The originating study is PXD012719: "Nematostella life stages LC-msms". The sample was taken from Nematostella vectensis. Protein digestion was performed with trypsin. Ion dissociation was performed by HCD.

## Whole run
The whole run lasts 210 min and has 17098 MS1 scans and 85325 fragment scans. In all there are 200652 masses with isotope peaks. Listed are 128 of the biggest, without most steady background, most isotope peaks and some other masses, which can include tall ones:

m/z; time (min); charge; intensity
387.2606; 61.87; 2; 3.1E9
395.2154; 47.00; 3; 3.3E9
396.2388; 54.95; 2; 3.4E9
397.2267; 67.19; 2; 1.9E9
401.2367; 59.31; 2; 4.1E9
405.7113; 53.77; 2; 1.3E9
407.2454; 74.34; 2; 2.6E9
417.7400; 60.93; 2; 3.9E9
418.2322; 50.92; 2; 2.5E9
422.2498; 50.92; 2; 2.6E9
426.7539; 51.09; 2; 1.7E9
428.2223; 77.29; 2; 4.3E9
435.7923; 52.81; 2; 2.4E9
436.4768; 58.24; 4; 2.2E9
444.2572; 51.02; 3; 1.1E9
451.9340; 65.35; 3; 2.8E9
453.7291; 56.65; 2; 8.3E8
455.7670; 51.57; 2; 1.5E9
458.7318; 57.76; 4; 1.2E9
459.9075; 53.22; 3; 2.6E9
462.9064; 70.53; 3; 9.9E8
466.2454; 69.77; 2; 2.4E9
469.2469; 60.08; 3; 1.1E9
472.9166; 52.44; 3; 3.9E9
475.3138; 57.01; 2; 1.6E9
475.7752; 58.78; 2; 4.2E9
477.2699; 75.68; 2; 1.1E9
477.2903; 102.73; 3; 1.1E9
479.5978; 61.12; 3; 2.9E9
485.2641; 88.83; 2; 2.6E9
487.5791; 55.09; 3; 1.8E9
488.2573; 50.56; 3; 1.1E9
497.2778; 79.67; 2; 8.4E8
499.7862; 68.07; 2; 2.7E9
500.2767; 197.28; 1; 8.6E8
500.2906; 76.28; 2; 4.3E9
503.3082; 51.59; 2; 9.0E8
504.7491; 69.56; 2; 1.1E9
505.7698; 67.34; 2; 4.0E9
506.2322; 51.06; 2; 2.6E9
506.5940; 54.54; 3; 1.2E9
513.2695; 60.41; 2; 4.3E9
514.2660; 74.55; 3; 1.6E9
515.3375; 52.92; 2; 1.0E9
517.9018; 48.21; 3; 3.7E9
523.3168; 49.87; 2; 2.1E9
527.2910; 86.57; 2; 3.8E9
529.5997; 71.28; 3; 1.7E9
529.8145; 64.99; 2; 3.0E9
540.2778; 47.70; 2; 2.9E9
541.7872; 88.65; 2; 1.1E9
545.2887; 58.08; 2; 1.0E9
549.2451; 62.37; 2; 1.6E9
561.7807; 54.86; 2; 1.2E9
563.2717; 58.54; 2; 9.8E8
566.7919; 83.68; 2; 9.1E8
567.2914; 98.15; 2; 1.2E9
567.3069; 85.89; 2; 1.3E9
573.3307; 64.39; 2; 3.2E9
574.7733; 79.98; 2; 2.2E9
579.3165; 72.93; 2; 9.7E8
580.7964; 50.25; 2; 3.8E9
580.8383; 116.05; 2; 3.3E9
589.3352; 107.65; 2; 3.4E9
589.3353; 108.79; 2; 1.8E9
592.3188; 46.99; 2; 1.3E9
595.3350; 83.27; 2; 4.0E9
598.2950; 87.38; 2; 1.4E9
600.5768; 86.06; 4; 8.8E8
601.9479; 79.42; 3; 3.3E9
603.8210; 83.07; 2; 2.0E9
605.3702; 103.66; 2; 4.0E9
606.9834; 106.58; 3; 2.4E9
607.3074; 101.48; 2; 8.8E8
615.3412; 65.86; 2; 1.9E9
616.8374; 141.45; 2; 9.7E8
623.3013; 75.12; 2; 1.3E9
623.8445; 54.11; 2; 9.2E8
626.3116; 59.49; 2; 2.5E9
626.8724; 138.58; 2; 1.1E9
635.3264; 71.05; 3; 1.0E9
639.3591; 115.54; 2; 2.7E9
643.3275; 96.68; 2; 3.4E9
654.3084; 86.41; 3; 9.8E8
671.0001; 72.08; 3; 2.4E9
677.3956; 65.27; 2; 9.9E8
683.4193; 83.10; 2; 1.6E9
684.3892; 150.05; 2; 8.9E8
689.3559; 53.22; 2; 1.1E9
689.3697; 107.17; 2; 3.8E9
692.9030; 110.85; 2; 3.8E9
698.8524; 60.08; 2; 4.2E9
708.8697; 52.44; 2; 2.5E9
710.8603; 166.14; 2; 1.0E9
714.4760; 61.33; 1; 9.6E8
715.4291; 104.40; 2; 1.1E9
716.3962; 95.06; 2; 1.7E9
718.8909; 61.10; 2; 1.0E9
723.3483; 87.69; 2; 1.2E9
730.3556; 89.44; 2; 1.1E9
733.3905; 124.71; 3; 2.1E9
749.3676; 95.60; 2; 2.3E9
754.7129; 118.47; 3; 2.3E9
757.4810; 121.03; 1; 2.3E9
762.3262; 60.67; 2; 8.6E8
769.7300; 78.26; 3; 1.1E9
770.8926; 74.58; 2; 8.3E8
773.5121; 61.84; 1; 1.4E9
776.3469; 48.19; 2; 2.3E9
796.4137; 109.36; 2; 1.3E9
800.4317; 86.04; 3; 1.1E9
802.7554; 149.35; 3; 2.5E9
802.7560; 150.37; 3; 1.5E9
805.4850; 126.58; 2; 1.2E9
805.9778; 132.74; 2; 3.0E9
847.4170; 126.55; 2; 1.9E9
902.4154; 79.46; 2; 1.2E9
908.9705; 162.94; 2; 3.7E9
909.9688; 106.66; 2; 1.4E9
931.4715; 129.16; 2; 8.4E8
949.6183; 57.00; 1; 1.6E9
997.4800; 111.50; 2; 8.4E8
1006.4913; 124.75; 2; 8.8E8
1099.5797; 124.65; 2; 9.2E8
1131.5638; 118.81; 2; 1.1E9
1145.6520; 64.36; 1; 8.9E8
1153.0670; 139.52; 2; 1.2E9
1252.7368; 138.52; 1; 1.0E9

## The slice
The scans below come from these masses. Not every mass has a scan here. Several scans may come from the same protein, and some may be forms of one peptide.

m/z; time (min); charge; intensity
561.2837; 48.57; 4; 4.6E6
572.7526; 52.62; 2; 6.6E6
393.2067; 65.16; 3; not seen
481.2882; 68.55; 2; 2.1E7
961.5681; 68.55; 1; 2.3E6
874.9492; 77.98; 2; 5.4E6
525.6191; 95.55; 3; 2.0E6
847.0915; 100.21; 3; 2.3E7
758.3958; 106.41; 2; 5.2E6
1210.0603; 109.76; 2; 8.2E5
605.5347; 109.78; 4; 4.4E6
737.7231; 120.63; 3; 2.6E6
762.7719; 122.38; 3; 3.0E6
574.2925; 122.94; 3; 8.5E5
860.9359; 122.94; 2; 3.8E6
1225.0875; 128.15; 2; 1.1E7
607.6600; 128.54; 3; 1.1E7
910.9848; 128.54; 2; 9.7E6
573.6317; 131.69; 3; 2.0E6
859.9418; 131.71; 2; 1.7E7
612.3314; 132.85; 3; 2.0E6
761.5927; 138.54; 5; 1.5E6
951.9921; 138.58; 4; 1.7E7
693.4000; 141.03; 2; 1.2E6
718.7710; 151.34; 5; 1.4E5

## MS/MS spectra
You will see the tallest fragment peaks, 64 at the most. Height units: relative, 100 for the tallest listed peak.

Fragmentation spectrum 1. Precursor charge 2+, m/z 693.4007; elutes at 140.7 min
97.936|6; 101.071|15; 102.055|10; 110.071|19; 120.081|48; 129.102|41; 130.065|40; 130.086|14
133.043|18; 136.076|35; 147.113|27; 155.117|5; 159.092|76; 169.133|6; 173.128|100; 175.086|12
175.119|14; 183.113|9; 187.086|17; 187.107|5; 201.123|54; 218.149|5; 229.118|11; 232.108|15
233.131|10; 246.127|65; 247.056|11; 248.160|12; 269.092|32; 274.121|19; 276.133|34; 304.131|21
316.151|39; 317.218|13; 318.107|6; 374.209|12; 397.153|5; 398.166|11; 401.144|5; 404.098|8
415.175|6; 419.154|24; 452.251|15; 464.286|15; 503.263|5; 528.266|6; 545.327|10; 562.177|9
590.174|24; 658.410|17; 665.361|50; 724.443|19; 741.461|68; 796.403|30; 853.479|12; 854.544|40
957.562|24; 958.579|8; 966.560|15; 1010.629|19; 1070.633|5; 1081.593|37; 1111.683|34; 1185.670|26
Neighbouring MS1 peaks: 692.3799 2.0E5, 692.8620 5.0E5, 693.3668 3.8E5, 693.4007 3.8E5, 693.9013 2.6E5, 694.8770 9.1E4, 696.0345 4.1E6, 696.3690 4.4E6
Proposed peptide: TVDIDAILDVIAK (near certain)
Ion assignments: y1-H2O at 129.10; y1-NH3 at 130.09; y1 at 147.11; a2 at 173.13; b2-H2O at 183.11; b2 at 201.12; y2 at 218.15; b3 at 316.15; y5 at 545.33; y6 at 658.41; y9 at 957.56; y10 at 1070.63; y11 at 1185.67

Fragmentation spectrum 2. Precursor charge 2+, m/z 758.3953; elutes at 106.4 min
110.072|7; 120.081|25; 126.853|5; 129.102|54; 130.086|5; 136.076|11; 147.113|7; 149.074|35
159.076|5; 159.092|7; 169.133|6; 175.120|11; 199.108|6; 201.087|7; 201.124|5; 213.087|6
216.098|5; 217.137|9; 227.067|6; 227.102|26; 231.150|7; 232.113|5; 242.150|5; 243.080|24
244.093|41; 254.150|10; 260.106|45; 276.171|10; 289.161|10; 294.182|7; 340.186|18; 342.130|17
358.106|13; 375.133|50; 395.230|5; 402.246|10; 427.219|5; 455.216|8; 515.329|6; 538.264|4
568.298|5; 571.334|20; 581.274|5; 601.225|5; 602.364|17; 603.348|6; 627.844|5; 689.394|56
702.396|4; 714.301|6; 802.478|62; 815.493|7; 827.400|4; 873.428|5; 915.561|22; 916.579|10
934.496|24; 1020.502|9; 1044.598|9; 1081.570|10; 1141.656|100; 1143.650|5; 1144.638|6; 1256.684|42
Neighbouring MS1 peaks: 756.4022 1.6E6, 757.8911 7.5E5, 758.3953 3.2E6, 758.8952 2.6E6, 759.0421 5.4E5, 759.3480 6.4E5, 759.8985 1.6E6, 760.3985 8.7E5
Proposed peptide: MQDPEILSSIINR (near certain)
Ion assignments: y1 at 175.12; internal PE-CO at 199.11; internal LS at 201.12; internal DP at 213.09; internal QD-CO at 216.10; internal PE at 227.10; a2 at 232.11; b2-NH3 at 243.08; internal QD at 244.09; b2 at 260.11; y2 at 289.16; internal PEI at 340.19; internal DPE at 342.13; b3-NH3 at 358.11; b3 at 375.13; y3 at 402.25; internal DPEI at 455.22; y4 at 515.33; y10^2 at 571.33; b5 at 601.23; y5 at 602.36; y6 at 689.39; y7 at 802.48; b7 at 827.40; y8 at 915.56; y9 at 1044.60; y10 at 1141.66; y11 at 1256.68

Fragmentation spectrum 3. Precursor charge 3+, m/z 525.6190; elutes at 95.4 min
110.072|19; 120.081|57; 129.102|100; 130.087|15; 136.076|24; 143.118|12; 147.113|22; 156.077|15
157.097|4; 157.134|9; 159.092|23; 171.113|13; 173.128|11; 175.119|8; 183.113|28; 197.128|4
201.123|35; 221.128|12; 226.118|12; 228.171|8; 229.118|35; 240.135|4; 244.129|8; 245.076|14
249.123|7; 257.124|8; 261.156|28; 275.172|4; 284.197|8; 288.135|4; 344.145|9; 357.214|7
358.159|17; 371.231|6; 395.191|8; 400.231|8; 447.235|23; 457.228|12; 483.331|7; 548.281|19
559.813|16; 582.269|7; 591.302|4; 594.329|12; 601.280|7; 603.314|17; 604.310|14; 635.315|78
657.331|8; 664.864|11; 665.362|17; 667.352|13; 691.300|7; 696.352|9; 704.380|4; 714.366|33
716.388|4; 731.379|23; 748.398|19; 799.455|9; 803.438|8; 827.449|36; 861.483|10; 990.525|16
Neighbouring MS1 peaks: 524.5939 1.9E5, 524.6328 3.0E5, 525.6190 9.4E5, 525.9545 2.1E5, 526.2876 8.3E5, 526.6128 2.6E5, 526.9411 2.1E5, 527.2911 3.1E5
Proposed peptide: LDEVKEIISTWNK (near certain)
Ion assignments: y1-H2O at 129.10; y1-NH3 at 130.09; y1 at 147.11; imm. W at 159.09; a2 at 201.12; internal VK at 228.17; b2 at 229.12; y2-NH3 at 244.13; internal DE at 245.08; y2 at 261.16; internal TW at 288.14; internal DEV at 344.15; internal EVK at 357.21; b3 at 358.16; internal KEI at 371.23; y3 at 447.24; b4 at 457.23; y4 at 548.28; y9^2 at 559.81; y5 at 635.32; y11-H2O^2 at 664.86; y11-NH3^2 at 665.36; b6-H2O at 696.35; b6 at 714.37; y12^2 at 731.38; y6 at 748.40; a7 at 799.46; b7 at 827.45; y7 at 861.48; y8 at 990.53

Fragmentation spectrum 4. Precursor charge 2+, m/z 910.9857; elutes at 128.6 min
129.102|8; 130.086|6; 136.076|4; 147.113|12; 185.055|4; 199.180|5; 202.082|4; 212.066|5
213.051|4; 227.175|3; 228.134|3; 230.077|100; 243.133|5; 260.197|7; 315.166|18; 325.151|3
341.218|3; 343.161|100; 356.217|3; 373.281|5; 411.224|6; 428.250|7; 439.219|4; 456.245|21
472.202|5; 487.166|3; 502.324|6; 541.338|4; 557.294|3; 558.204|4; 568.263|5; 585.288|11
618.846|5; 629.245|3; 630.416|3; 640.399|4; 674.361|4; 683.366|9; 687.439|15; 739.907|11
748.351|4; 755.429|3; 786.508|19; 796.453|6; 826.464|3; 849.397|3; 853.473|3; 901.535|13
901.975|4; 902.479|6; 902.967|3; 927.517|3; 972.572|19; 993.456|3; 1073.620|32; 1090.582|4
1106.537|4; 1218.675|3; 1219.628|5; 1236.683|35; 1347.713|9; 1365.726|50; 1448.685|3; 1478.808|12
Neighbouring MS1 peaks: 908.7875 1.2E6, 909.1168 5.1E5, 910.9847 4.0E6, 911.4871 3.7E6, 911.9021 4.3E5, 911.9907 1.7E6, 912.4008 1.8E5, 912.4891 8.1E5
Proposed peptide: DNLIEYTADVGKELLK (near certain)
Ion assignments: y1-H2O at 129.10; y1-NH3 at 130.09; imm. Y at 136.08; y1 at 147.11; internal LI-CO at 199.18; a2 at 202.08; b2-H2O at 212.07; b2-NH3 at 213.05; internal LI at 227.18; internal NL at 228.13; b2 at 230.08; internal IE at 243.13; y2 at 260.20; a3 at 315.17; b3-H2O at 325.15; internal NLI at 341.22; b3 at 343.16; internal LIE at 356.22; y3 at 373.28; a4 at 428.25; b4-NH3 at 439.22; b4 at 456.25; y4 at 502.32; a5 at 557.29; b5-NH3 at 568.26; b5 at 585.29; y11^2 at 618.85; y5 at 630.42; y12-H2O^2 at 674.36; y12^2 at 683.37; y6 at 687.44; y13^2 at 739.91; b6 at 748.35; y7 at 786.51; y14^2 at 796.45; b7 at 849.40; y15^2 at 853.47; y8 at 901.54; precursor-H2O^2 at 901.98; precursor-NH3^2 at 902.48; y9 at 972.57; y10 at 1073.62; y11-H2O at 1218.68; y11 at 1236.68; y12-H2O at 1347.71; y12 at 1365.73; b13 at 1448.69; y13 at 1478.81

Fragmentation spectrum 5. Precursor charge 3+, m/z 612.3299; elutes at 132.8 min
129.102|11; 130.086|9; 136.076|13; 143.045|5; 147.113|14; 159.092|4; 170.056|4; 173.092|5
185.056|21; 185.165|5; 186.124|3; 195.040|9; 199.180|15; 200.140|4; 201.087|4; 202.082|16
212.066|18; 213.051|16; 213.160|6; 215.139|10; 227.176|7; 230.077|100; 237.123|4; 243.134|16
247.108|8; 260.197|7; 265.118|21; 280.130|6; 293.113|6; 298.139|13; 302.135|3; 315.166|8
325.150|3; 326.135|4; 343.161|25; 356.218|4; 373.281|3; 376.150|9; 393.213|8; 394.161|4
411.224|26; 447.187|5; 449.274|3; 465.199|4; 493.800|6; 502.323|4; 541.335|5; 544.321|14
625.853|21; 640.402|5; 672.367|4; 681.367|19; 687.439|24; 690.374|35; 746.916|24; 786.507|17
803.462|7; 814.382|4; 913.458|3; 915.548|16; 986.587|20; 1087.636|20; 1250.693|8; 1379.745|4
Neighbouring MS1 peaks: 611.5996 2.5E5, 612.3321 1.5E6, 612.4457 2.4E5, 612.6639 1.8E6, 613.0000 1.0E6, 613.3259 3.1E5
Proposed peptide: no reliable match

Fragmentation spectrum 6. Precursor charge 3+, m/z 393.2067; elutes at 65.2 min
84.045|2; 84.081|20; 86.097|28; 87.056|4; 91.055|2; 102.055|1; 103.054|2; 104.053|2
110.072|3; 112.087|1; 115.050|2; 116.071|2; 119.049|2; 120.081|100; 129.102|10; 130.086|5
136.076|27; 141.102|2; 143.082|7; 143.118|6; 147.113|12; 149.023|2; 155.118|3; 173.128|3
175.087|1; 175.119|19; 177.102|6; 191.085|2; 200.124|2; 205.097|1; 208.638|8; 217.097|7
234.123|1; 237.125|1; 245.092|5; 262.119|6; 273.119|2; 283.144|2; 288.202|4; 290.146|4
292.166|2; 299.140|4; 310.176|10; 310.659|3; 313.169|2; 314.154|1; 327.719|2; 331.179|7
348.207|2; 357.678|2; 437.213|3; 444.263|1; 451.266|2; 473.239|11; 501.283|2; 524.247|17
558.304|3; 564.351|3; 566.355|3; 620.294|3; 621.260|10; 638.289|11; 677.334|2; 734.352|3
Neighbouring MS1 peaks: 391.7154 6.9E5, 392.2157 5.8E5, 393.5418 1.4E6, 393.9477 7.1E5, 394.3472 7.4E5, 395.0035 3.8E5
Proposed peptide: KMAIGGFYYK (near certain)
Ion assignments: imm. K-NH3 at 84.08; imm. L/I at 86.10; internal GG-CO at 87.06; imm. M at 104.05; internal GG at 115.05; imm. F at 120.08; y1-H2O at 129.10; y1-NH3 at 130.09; imm. Y at 136.08; y1 at 147.11; internal GF-CO at 177.10; internal GF at 205.10; y3^2 at 237.13; internal GGF at 262.12; y2-H2O at 292.17; y2 at 310.18; y4^2 at 310.66; b3-H2O at 313.17; b3-NH3 at 314.15; b3 at 331.18; b4 at 444.26; y3 at 473.24; b5 at 501.28; b6 at 558.30; y5 at 677.33; y6 at 734.35

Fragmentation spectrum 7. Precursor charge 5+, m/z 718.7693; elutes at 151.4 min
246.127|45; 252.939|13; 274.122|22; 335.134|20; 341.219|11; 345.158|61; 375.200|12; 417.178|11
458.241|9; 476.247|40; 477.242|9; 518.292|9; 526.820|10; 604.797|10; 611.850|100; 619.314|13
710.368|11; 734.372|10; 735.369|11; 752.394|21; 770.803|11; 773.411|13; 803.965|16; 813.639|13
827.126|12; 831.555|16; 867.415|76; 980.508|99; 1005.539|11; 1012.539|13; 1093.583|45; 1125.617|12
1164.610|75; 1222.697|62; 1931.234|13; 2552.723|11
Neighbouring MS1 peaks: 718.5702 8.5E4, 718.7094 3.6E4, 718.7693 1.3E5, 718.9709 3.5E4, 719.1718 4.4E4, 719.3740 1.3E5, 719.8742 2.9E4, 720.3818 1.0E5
Proposed peptide: GNYVVDADGNVMLDVYQQIASIPLGYNHPALLK selected as M+2 (toss-up); or GNYVVDADGN(deam)VMLDVYQQIASIPLGYNHPALLK selected as M+1 (long shot)
The 1 Da shift has two readings: isotope or deamidation.
Ion assignments (first sequence): b3 at 335.13; internal NVM at 345.16; b4-NH3 at 417.18; internal NVML at 458.24; internal NYVV at 476.25; y11^2 at 611.85; y15^2 at 803.97; y9 at 1012.54; y11 at 1222.70

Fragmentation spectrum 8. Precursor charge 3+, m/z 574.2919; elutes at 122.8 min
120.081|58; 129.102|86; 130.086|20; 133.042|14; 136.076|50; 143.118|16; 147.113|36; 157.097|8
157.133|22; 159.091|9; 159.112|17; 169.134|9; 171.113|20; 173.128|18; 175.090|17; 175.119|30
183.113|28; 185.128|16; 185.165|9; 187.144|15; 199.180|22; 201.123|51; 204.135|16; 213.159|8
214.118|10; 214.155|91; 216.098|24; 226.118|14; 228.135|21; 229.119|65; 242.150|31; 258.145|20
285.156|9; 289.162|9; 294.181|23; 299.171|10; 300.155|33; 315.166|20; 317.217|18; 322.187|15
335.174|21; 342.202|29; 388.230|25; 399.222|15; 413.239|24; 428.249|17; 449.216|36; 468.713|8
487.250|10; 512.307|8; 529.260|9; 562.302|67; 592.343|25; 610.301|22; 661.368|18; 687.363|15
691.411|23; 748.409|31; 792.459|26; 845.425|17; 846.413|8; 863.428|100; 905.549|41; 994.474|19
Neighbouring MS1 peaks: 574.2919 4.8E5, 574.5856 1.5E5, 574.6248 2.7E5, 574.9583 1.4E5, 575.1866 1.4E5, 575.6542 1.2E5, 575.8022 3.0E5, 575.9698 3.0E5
Proposed peptide: LDLAVNTMDSVLNGMK (near certain)
Ion assignments: y1-H2O at 129.10; y1-NH3 at 130.09; y1 at 147.11; a2 at 201.12; b2 at 229.12; internal AVN at 285.16; internal DLA at 300.16; internal VNT at 315.17; y3 at 335.17; b3 at 342.20; internal DLAV at 399.22; b4 at 413.24; y4 at 449.22; b5 at 512.31; y5 at 562.30; y6 at 661.37; y7 at 748.41; y8-H2O at 845.43; y8-NH3 at 846.41; y8 at 863.43; y9 at 994.47

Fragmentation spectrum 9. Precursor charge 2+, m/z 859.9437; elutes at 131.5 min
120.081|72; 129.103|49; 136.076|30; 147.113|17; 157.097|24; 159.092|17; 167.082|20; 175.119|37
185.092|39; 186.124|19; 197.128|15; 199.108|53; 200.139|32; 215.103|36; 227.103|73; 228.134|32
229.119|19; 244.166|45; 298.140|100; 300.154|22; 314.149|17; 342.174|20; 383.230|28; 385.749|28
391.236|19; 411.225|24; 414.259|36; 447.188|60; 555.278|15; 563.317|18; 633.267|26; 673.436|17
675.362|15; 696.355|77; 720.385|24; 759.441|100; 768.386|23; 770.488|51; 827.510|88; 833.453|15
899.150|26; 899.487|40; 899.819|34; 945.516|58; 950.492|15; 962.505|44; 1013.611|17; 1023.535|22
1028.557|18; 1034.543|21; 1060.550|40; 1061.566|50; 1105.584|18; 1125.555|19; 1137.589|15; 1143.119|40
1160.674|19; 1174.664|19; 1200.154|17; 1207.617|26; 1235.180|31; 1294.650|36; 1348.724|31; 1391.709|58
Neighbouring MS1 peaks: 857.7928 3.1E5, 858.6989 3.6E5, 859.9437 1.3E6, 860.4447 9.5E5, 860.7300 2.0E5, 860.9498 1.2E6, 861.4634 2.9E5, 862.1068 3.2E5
Proposed peptide: VDIPSFDWPVATFPK (near certain)
Ion assignments: imm. F at 120.08; y1-H2O at 129.10; y1 at 147.11; imm. W at 159.09; b2 at 215.10; y2 at 244.17; y3 at 391.24; internal PSFD at 447.19; y5 at 563.32; internal PSFDW at 633.27; y12^2 at 696.36; y7 at 759.44; y8 at 945.52; y9 at 1060.55; y10 at 1207.62; y11 at 1294.65; y12 at 1391.71

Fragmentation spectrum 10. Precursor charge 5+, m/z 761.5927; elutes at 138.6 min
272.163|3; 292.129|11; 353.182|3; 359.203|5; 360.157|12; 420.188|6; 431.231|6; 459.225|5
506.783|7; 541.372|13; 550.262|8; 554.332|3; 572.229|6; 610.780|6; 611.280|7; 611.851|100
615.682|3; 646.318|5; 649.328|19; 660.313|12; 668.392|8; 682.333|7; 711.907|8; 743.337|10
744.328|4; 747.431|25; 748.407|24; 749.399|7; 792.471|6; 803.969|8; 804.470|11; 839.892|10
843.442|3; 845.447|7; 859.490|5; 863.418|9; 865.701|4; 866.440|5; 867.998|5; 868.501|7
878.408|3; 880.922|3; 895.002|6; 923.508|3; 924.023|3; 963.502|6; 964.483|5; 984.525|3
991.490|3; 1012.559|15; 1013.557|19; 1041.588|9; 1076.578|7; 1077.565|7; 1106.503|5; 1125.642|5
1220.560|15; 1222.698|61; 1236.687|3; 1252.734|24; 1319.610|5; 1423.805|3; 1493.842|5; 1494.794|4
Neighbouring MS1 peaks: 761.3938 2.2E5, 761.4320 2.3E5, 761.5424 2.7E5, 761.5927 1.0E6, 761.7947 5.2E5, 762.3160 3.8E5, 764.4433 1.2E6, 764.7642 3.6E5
Proposed peptide: SKGNYVVDADGNVMLDVYQQIASIPLGYNHPALLK selected as M+1 (very likely)
Ion assignments: internal YQ at 292.13; internal MLD at 360.16; internal YQQ at 420.19; internal PLGY at 431.23; b9-NH3^2 at 459.23; y9^2 at 506.78; y5 at 541.37; b5 at 550.26; b12^2 at 610.78; b12^2 13C at 611.28; y11^2 at 611.85; b6 at 649.33; b13^2 at 660.31; y12^2 at 668.39; internal PLGYNH at 682.33; y13^2 at 711.91; y14^2 at 747.43; b7 at 748.41; y7 at 792.47; y15^2 at 803.97; y15^2 13C at 804.47; b16^2 at 839.89; y16-NH3^2 at 859.49; b8 at 863.42; y16^2 at 868.00; y16^2 13C at 868.50; b17-NH3^2 at 880.92; y17-NH3^2 at 923.51; y9 at 1012.56; y18^2 at 1013.56; b11 at 1106.50; y10 at 1125.64; b12 at 1220.56; y11 at 1222.70; b13 at 1319.61; y14 at 1493.84

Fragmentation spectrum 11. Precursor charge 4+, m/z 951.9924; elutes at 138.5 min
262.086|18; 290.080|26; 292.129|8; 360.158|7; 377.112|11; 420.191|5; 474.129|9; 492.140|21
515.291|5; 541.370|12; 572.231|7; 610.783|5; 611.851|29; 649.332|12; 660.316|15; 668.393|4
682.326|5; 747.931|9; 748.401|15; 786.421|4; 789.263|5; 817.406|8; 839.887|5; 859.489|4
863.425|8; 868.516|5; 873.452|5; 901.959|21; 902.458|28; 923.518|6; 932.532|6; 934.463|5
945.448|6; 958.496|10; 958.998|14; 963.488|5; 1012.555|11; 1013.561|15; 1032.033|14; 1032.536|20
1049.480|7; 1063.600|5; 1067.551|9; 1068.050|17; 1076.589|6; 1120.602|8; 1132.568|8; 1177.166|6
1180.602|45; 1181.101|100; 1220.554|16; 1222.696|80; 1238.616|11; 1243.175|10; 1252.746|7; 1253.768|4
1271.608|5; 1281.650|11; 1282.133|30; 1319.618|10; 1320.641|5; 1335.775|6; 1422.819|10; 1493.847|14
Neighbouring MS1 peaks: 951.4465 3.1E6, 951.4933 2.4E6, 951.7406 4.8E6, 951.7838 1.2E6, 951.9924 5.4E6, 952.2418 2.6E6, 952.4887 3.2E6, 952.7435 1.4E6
Proposed peptide: SKGNYVVDADGNVMLDVYQQIASIPLGYNHPALLK selected as M+2 (near certain)
Ion assignments: internal MLD at 360.16; internal YQQ at 420.19; y5 at 541.37; b12^2 at 610.78; y11^2 at 611.85; b6 at 649.33; b13^2 at 660.32; y12^2 at 668.39; internal PLGYNH at 682.33; b7 at 748.40; b16^2 at 839.89; y16-NH3^2 at 859.49; b8 at 863.43; y17-NH3^2 at 923.52; b9 at 934.46; y9 at 1012.56; y18^2 at 1013.56; b10 at 1049.48; y20^2 at 1120.60; b12 at 1220.55; y11 at 1222.70; b24-H2O^2 at 1282.13; b13 at 1319.62; y12 at 1335.78; y13 at 1422.82; y14 at 1493.85

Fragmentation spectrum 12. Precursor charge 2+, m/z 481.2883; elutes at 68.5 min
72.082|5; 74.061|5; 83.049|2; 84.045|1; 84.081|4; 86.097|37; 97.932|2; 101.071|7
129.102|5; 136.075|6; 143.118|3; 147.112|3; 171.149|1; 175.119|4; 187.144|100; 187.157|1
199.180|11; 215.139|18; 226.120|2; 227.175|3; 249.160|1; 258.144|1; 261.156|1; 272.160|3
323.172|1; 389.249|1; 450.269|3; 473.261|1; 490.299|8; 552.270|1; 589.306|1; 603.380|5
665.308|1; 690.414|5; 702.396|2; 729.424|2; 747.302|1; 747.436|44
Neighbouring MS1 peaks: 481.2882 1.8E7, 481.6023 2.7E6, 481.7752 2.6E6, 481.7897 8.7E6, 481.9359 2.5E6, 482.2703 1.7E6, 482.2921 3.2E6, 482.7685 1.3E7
Proposed peptide: TLGSLTLTR (near certain)
Ion assignments: a1 at 74.06; imm. L/I at 86.10; y1 at 175.12; a2 at 187.14; b2 at 215.14; internal LGS at 258.14; b3 at 272.16; y3 at 389.25; y4 at 490.30; y5 at 603.38; y6 at 690.41; y7-H2O at 729.42; y7 at 747.44

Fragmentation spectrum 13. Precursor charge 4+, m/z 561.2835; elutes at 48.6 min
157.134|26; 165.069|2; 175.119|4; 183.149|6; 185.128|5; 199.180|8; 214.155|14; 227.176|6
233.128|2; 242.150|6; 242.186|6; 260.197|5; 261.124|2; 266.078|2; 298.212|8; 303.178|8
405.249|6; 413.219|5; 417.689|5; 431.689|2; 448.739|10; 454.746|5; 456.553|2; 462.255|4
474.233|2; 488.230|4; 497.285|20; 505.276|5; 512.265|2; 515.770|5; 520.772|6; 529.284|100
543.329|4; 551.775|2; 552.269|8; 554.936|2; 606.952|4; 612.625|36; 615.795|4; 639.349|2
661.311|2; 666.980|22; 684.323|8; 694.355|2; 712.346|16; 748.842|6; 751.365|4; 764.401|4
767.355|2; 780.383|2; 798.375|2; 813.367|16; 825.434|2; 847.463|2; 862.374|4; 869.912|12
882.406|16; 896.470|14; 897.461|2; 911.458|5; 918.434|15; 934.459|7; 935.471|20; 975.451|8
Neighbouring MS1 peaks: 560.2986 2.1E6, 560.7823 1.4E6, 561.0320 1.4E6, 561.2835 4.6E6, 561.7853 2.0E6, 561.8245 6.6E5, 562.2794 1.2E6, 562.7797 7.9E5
Proposed peptide: LKYPLEEHQRENAAEEQR selected as M+2 (near certain)
Ion assignments: y1 at 175.12; b2 at 242.19; y2 at 303.18; b3 at 405.25; y11^3 at 456.55; y15^3 at 612.63; y10^2 at 615.80; y16^3 at 666.98; y11^2 at 684.32; y12^2 at 748.84; y13^2 at 813.37; y14^2 at 869.91; y15^2 at 918.43

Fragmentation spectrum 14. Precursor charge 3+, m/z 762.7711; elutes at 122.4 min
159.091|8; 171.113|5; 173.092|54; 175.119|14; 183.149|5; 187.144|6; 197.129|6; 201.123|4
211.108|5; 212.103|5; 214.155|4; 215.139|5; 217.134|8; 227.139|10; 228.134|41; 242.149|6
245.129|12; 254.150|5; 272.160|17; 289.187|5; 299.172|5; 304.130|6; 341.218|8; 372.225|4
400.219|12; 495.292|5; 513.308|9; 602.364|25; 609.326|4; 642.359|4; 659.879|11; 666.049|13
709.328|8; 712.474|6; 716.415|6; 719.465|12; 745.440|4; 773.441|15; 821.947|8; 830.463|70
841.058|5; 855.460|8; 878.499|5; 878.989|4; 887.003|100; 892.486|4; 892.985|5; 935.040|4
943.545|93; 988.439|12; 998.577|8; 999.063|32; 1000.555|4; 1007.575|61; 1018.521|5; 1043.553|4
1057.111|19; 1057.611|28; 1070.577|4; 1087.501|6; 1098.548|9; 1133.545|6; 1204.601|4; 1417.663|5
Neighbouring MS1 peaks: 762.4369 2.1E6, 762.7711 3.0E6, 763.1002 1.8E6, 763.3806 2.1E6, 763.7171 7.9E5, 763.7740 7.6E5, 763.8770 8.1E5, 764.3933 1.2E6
Proposed peptide: TAVQLINNIDTSRFPLLLTR selected as M+1 (near certain)
Ion assignments: internal AV at 171.11; b2 at 173.09; y1 at 175.12; internal LT-CO at 187.14; internal LT-H2O at 197.13; internal QL-CO at 214.16; internal LT at 215.14; internal FP-CO at 217.13; internal VQ at 228.13; internal QL at 242.15; internal FP at 245.13; b3-H2O at 254.15; b3 at 272.16; internal AVQ at 299.17; internal VQL at 341.22; y3-NH3 at 372.23; b4 at 400.22; b5-H2O at 495.29; b5 at 513.31; y10^2 at 602.36; y11^2 at 659.88; y6 at 712.47; y12^2 at 716.42; y13^2 at 773.44; y14-NH3^2 at 821.95; y14^2 at 830.46; y15-NH3^2 at 878.50; y15^2 at 887.00; b16^2 at 892.49; b16^2 13C at 892.99; y16-NH3^2 at 935.04; y16^2 at 943.55; y17-H2O^2 at 998.58; y17-NH3^2 at 999.06; y17^2 at 1007.58; y18^2 at 1057.11; y18^2 13C at 1057.61

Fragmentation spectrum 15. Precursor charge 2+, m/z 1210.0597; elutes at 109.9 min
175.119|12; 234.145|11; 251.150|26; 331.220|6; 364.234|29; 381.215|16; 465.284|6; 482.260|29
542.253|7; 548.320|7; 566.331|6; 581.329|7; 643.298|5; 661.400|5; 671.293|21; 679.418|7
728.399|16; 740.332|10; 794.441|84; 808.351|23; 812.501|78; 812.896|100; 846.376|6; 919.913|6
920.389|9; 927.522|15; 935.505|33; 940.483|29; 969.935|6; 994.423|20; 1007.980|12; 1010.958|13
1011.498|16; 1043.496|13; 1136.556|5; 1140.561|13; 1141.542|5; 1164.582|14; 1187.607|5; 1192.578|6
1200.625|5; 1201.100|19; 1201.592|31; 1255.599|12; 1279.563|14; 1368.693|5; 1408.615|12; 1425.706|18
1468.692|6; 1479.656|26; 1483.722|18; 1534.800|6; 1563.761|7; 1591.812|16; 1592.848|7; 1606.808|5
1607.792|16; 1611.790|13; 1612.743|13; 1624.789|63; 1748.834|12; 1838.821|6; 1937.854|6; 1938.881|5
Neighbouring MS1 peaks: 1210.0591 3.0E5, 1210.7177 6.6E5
Proposed peptide: FWAHEHWGLDEAPDFVTFSK (near certain)
Ion assignments: y2 at 234.15; y3 at 381.22; y4 at 482.26; b4 at 542.25; y5 at 581.33; a5 at 643.30; b5 at 671.29; y6 at 728.40; b12^2 at 740.33; b6 at 808.35; b14^2 at 846.38; b15^2 at 919.91; y8 at 940.48; b7 at 994.42; y17^2 at 1007.98; b17-H2O^2 at 1010.96; y9 at 1011.50; y18^2 at 1043.50; y10 at 1140.56; y11 at 1255.60; b10 at 1279.56; y12 at 1368.69; b11 at 1408.62; y13 at 1425.71; b12 at 1479.66; y14 at 1611.79; y15 at 1748.83; b15 at 1838.82; b16 at 1937.85

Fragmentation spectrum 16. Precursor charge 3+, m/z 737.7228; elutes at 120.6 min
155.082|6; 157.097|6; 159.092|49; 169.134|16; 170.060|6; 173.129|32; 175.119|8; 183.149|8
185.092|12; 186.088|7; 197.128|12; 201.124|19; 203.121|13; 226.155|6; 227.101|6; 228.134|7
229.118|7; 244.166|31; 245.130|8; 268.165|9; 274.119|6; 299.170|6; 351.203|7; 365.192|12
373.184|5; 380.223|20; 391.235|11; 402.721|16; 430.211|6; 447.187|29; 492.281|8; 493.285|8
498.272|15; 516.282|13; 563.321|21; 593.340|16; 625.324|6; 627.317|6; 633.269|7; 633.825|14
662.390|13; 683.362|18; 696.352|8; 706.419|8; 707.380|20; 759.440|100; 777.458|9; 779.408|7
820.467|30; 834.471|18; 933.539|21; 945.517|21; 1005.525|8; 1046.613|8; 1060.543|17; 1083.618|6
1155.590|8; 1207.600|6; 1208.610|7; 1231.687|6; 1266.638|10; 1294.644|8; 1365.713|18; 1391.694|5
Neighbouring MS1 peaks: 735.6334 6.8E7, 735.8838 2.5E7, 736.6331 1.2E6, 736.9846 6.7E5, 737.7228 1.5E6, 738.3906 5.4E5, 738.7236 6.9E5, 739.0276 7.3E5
Against scan 9, the neutral mass is about 492.27 Da heavier. Recurring here: that scan's y5, y7, y8, y9, y10, y11, y12 and y12^2. Moved by the same mass: that scan's b2 to 707.38 (b6 here).
Proposed peptide: (carb)-AIHKVDIPSFDWPVATFPK (very likely)
Ion assignments: internal PS-CO at 157.10; imm. W at 159.09; internal PV-CO at 169.13; internal PS at 185.09; internal PV at 197.13; internal DI-CO at 201.12; y2-H2O at 226.16; b2 at 228.13; internal DI at 229.12; y2 at 244.17; internal FP at 245.13; internal PVA at 268.17; b3 at 365.19; y7^2 at 380.22; y3 at 391.24; internal PSFD at 447.19; y4 at 492.28; b4 at 493.29; internal PVATF at 516.28; y5 at 563.32; internal PSFDW at 633.27; b11^2 at 633.83; y6 at 662.39; y12^2 at 696.35; b6 at 707.38; y7 at 759.44; b7 at 820.47; y8 at 945.52; y9 at 1060.54; y10 at 1207.60; y10 13C at 1208.61; b11 at 1266.64; y11 at 1294.64; y12 at 1391.69

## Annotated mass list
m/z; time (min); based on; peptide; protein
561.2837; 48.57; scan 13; LKYPLEEHQRENAAEEQR selected as M+2; (S)-3-amino-2-methylpropionate transaminase (A7SPT6)
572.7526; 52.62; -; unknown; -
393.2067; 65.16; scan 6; KMAIGGFYYK; (S)-3-amino-2-methylpropionate transaminase (A7SPT6)
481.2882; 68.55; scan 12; TLGSLTLTR; (S)-3-amino-2-methylpropionate transaminase (A7SPT6)
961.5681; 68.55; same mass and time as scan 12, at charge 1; TLGSLTLTR; (S)-3-amino-2-methylpropionate transaminase (A7SPT6)
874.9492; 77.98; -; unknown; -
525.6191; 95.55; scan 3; LDEVKEIISTWNK; (S)-3-amino-2-methylpropionate transaminase (A7SPT6)
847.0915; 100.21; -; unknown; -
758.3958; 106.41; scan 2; MQDPEILSSIINR; (S)-3-amino-2-methylpropionate transaminase (A7SPT6)
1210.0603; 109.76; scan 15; FWAHEHWGLDEAPDFVTFSK; (S)-3-amino-2-methylpropionate transaminase (A7SPT6)
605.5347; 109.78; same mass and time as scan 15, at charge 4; FWAHEHWGLDEAPDFVTFSK; (S)-3-amino-2-methylpropionate transaminase (A7SPT6)
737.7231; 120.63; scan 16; (carb)-AIHKVDIPSFDWPVATFPK; (S)-3-amino-2-methylpropionate transaminase (A7SPT6)
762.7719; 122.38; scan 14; TAVQLINNIDTSRFPLLLTR selected as M+1; COMM domain-containing protein (A7SUC8)
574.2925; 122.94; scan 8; LDLAVNTMDSVLNGMK; (S)-3-amino-2-methylpropionate transaminase (A7SPT6)
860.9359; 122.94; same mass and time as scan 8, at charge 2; LDLAVNTMDSVLNGMK; (S)-3-amino-2-methylpropionate transaminase (A7SPT6)
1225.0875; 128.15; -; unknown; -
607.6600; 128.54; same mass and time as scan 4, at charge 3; DNLIEYTADVGKELLK; (S)-3-amino-2-methylpropionate transaminase (A7SPT6)
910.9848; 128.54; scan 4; DNLIEYTADVGKELLK; (S)-3-amino-2-methylpropionate transaminase (A7SPT6)
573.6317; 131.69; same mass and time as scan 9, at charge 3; VDIPSFDWPVATFPK; (S)-3-amino-2-methylpropionate transaminase (A7SPT6)
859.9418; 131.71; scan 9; VDIPSFDWPVATFPK; (S)-3-amino-2-methylpropionate transaminase (A7SPT6)
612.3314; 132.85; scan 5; unknown; -
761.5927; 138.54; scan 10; SKGNYVVDADGNVMLDVYQQIASIPLGYNHPALLK selected as M+1; (S)-3-amino-2-methylpropionate transaminase (A7SPT6)
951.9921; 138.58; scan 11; SKGNYVVDADGNVMLDVYQQIASIPLGYNHPALLK selected as M+2; (S)-3-amino-2-methylpropionate transaminase (A7SPT6)
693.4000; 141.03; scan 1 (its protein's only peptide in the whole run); TVDIDAILDVIAK; PLD phosphodiesterase domain-containing protein (A7RWQ4) (rests on one peptide)
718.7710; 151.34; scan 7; GNYVVDADGNVMLDVYQQIASIPLGYNHPALLK selected as M+2 (only a guess); (S)-3-amino-2-methylpropionate transaminase (A7SPT6), if the peptide is right

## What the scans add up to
- Scans 2, 3, 4, 6, 8, 9, 10, 11, 12, 13, 15 and 16: 11 peptides of (S)-3-amino-2-methylpropionate transaminase (NEMVEDRAFT_v1g227385, A7SPT6). These scans cover residues 35-69, 71-83, 176-184, 187-223, 225-237, 293-322, 357-372 and 440-455 of its 463 residues. Scan 7 may belong here too.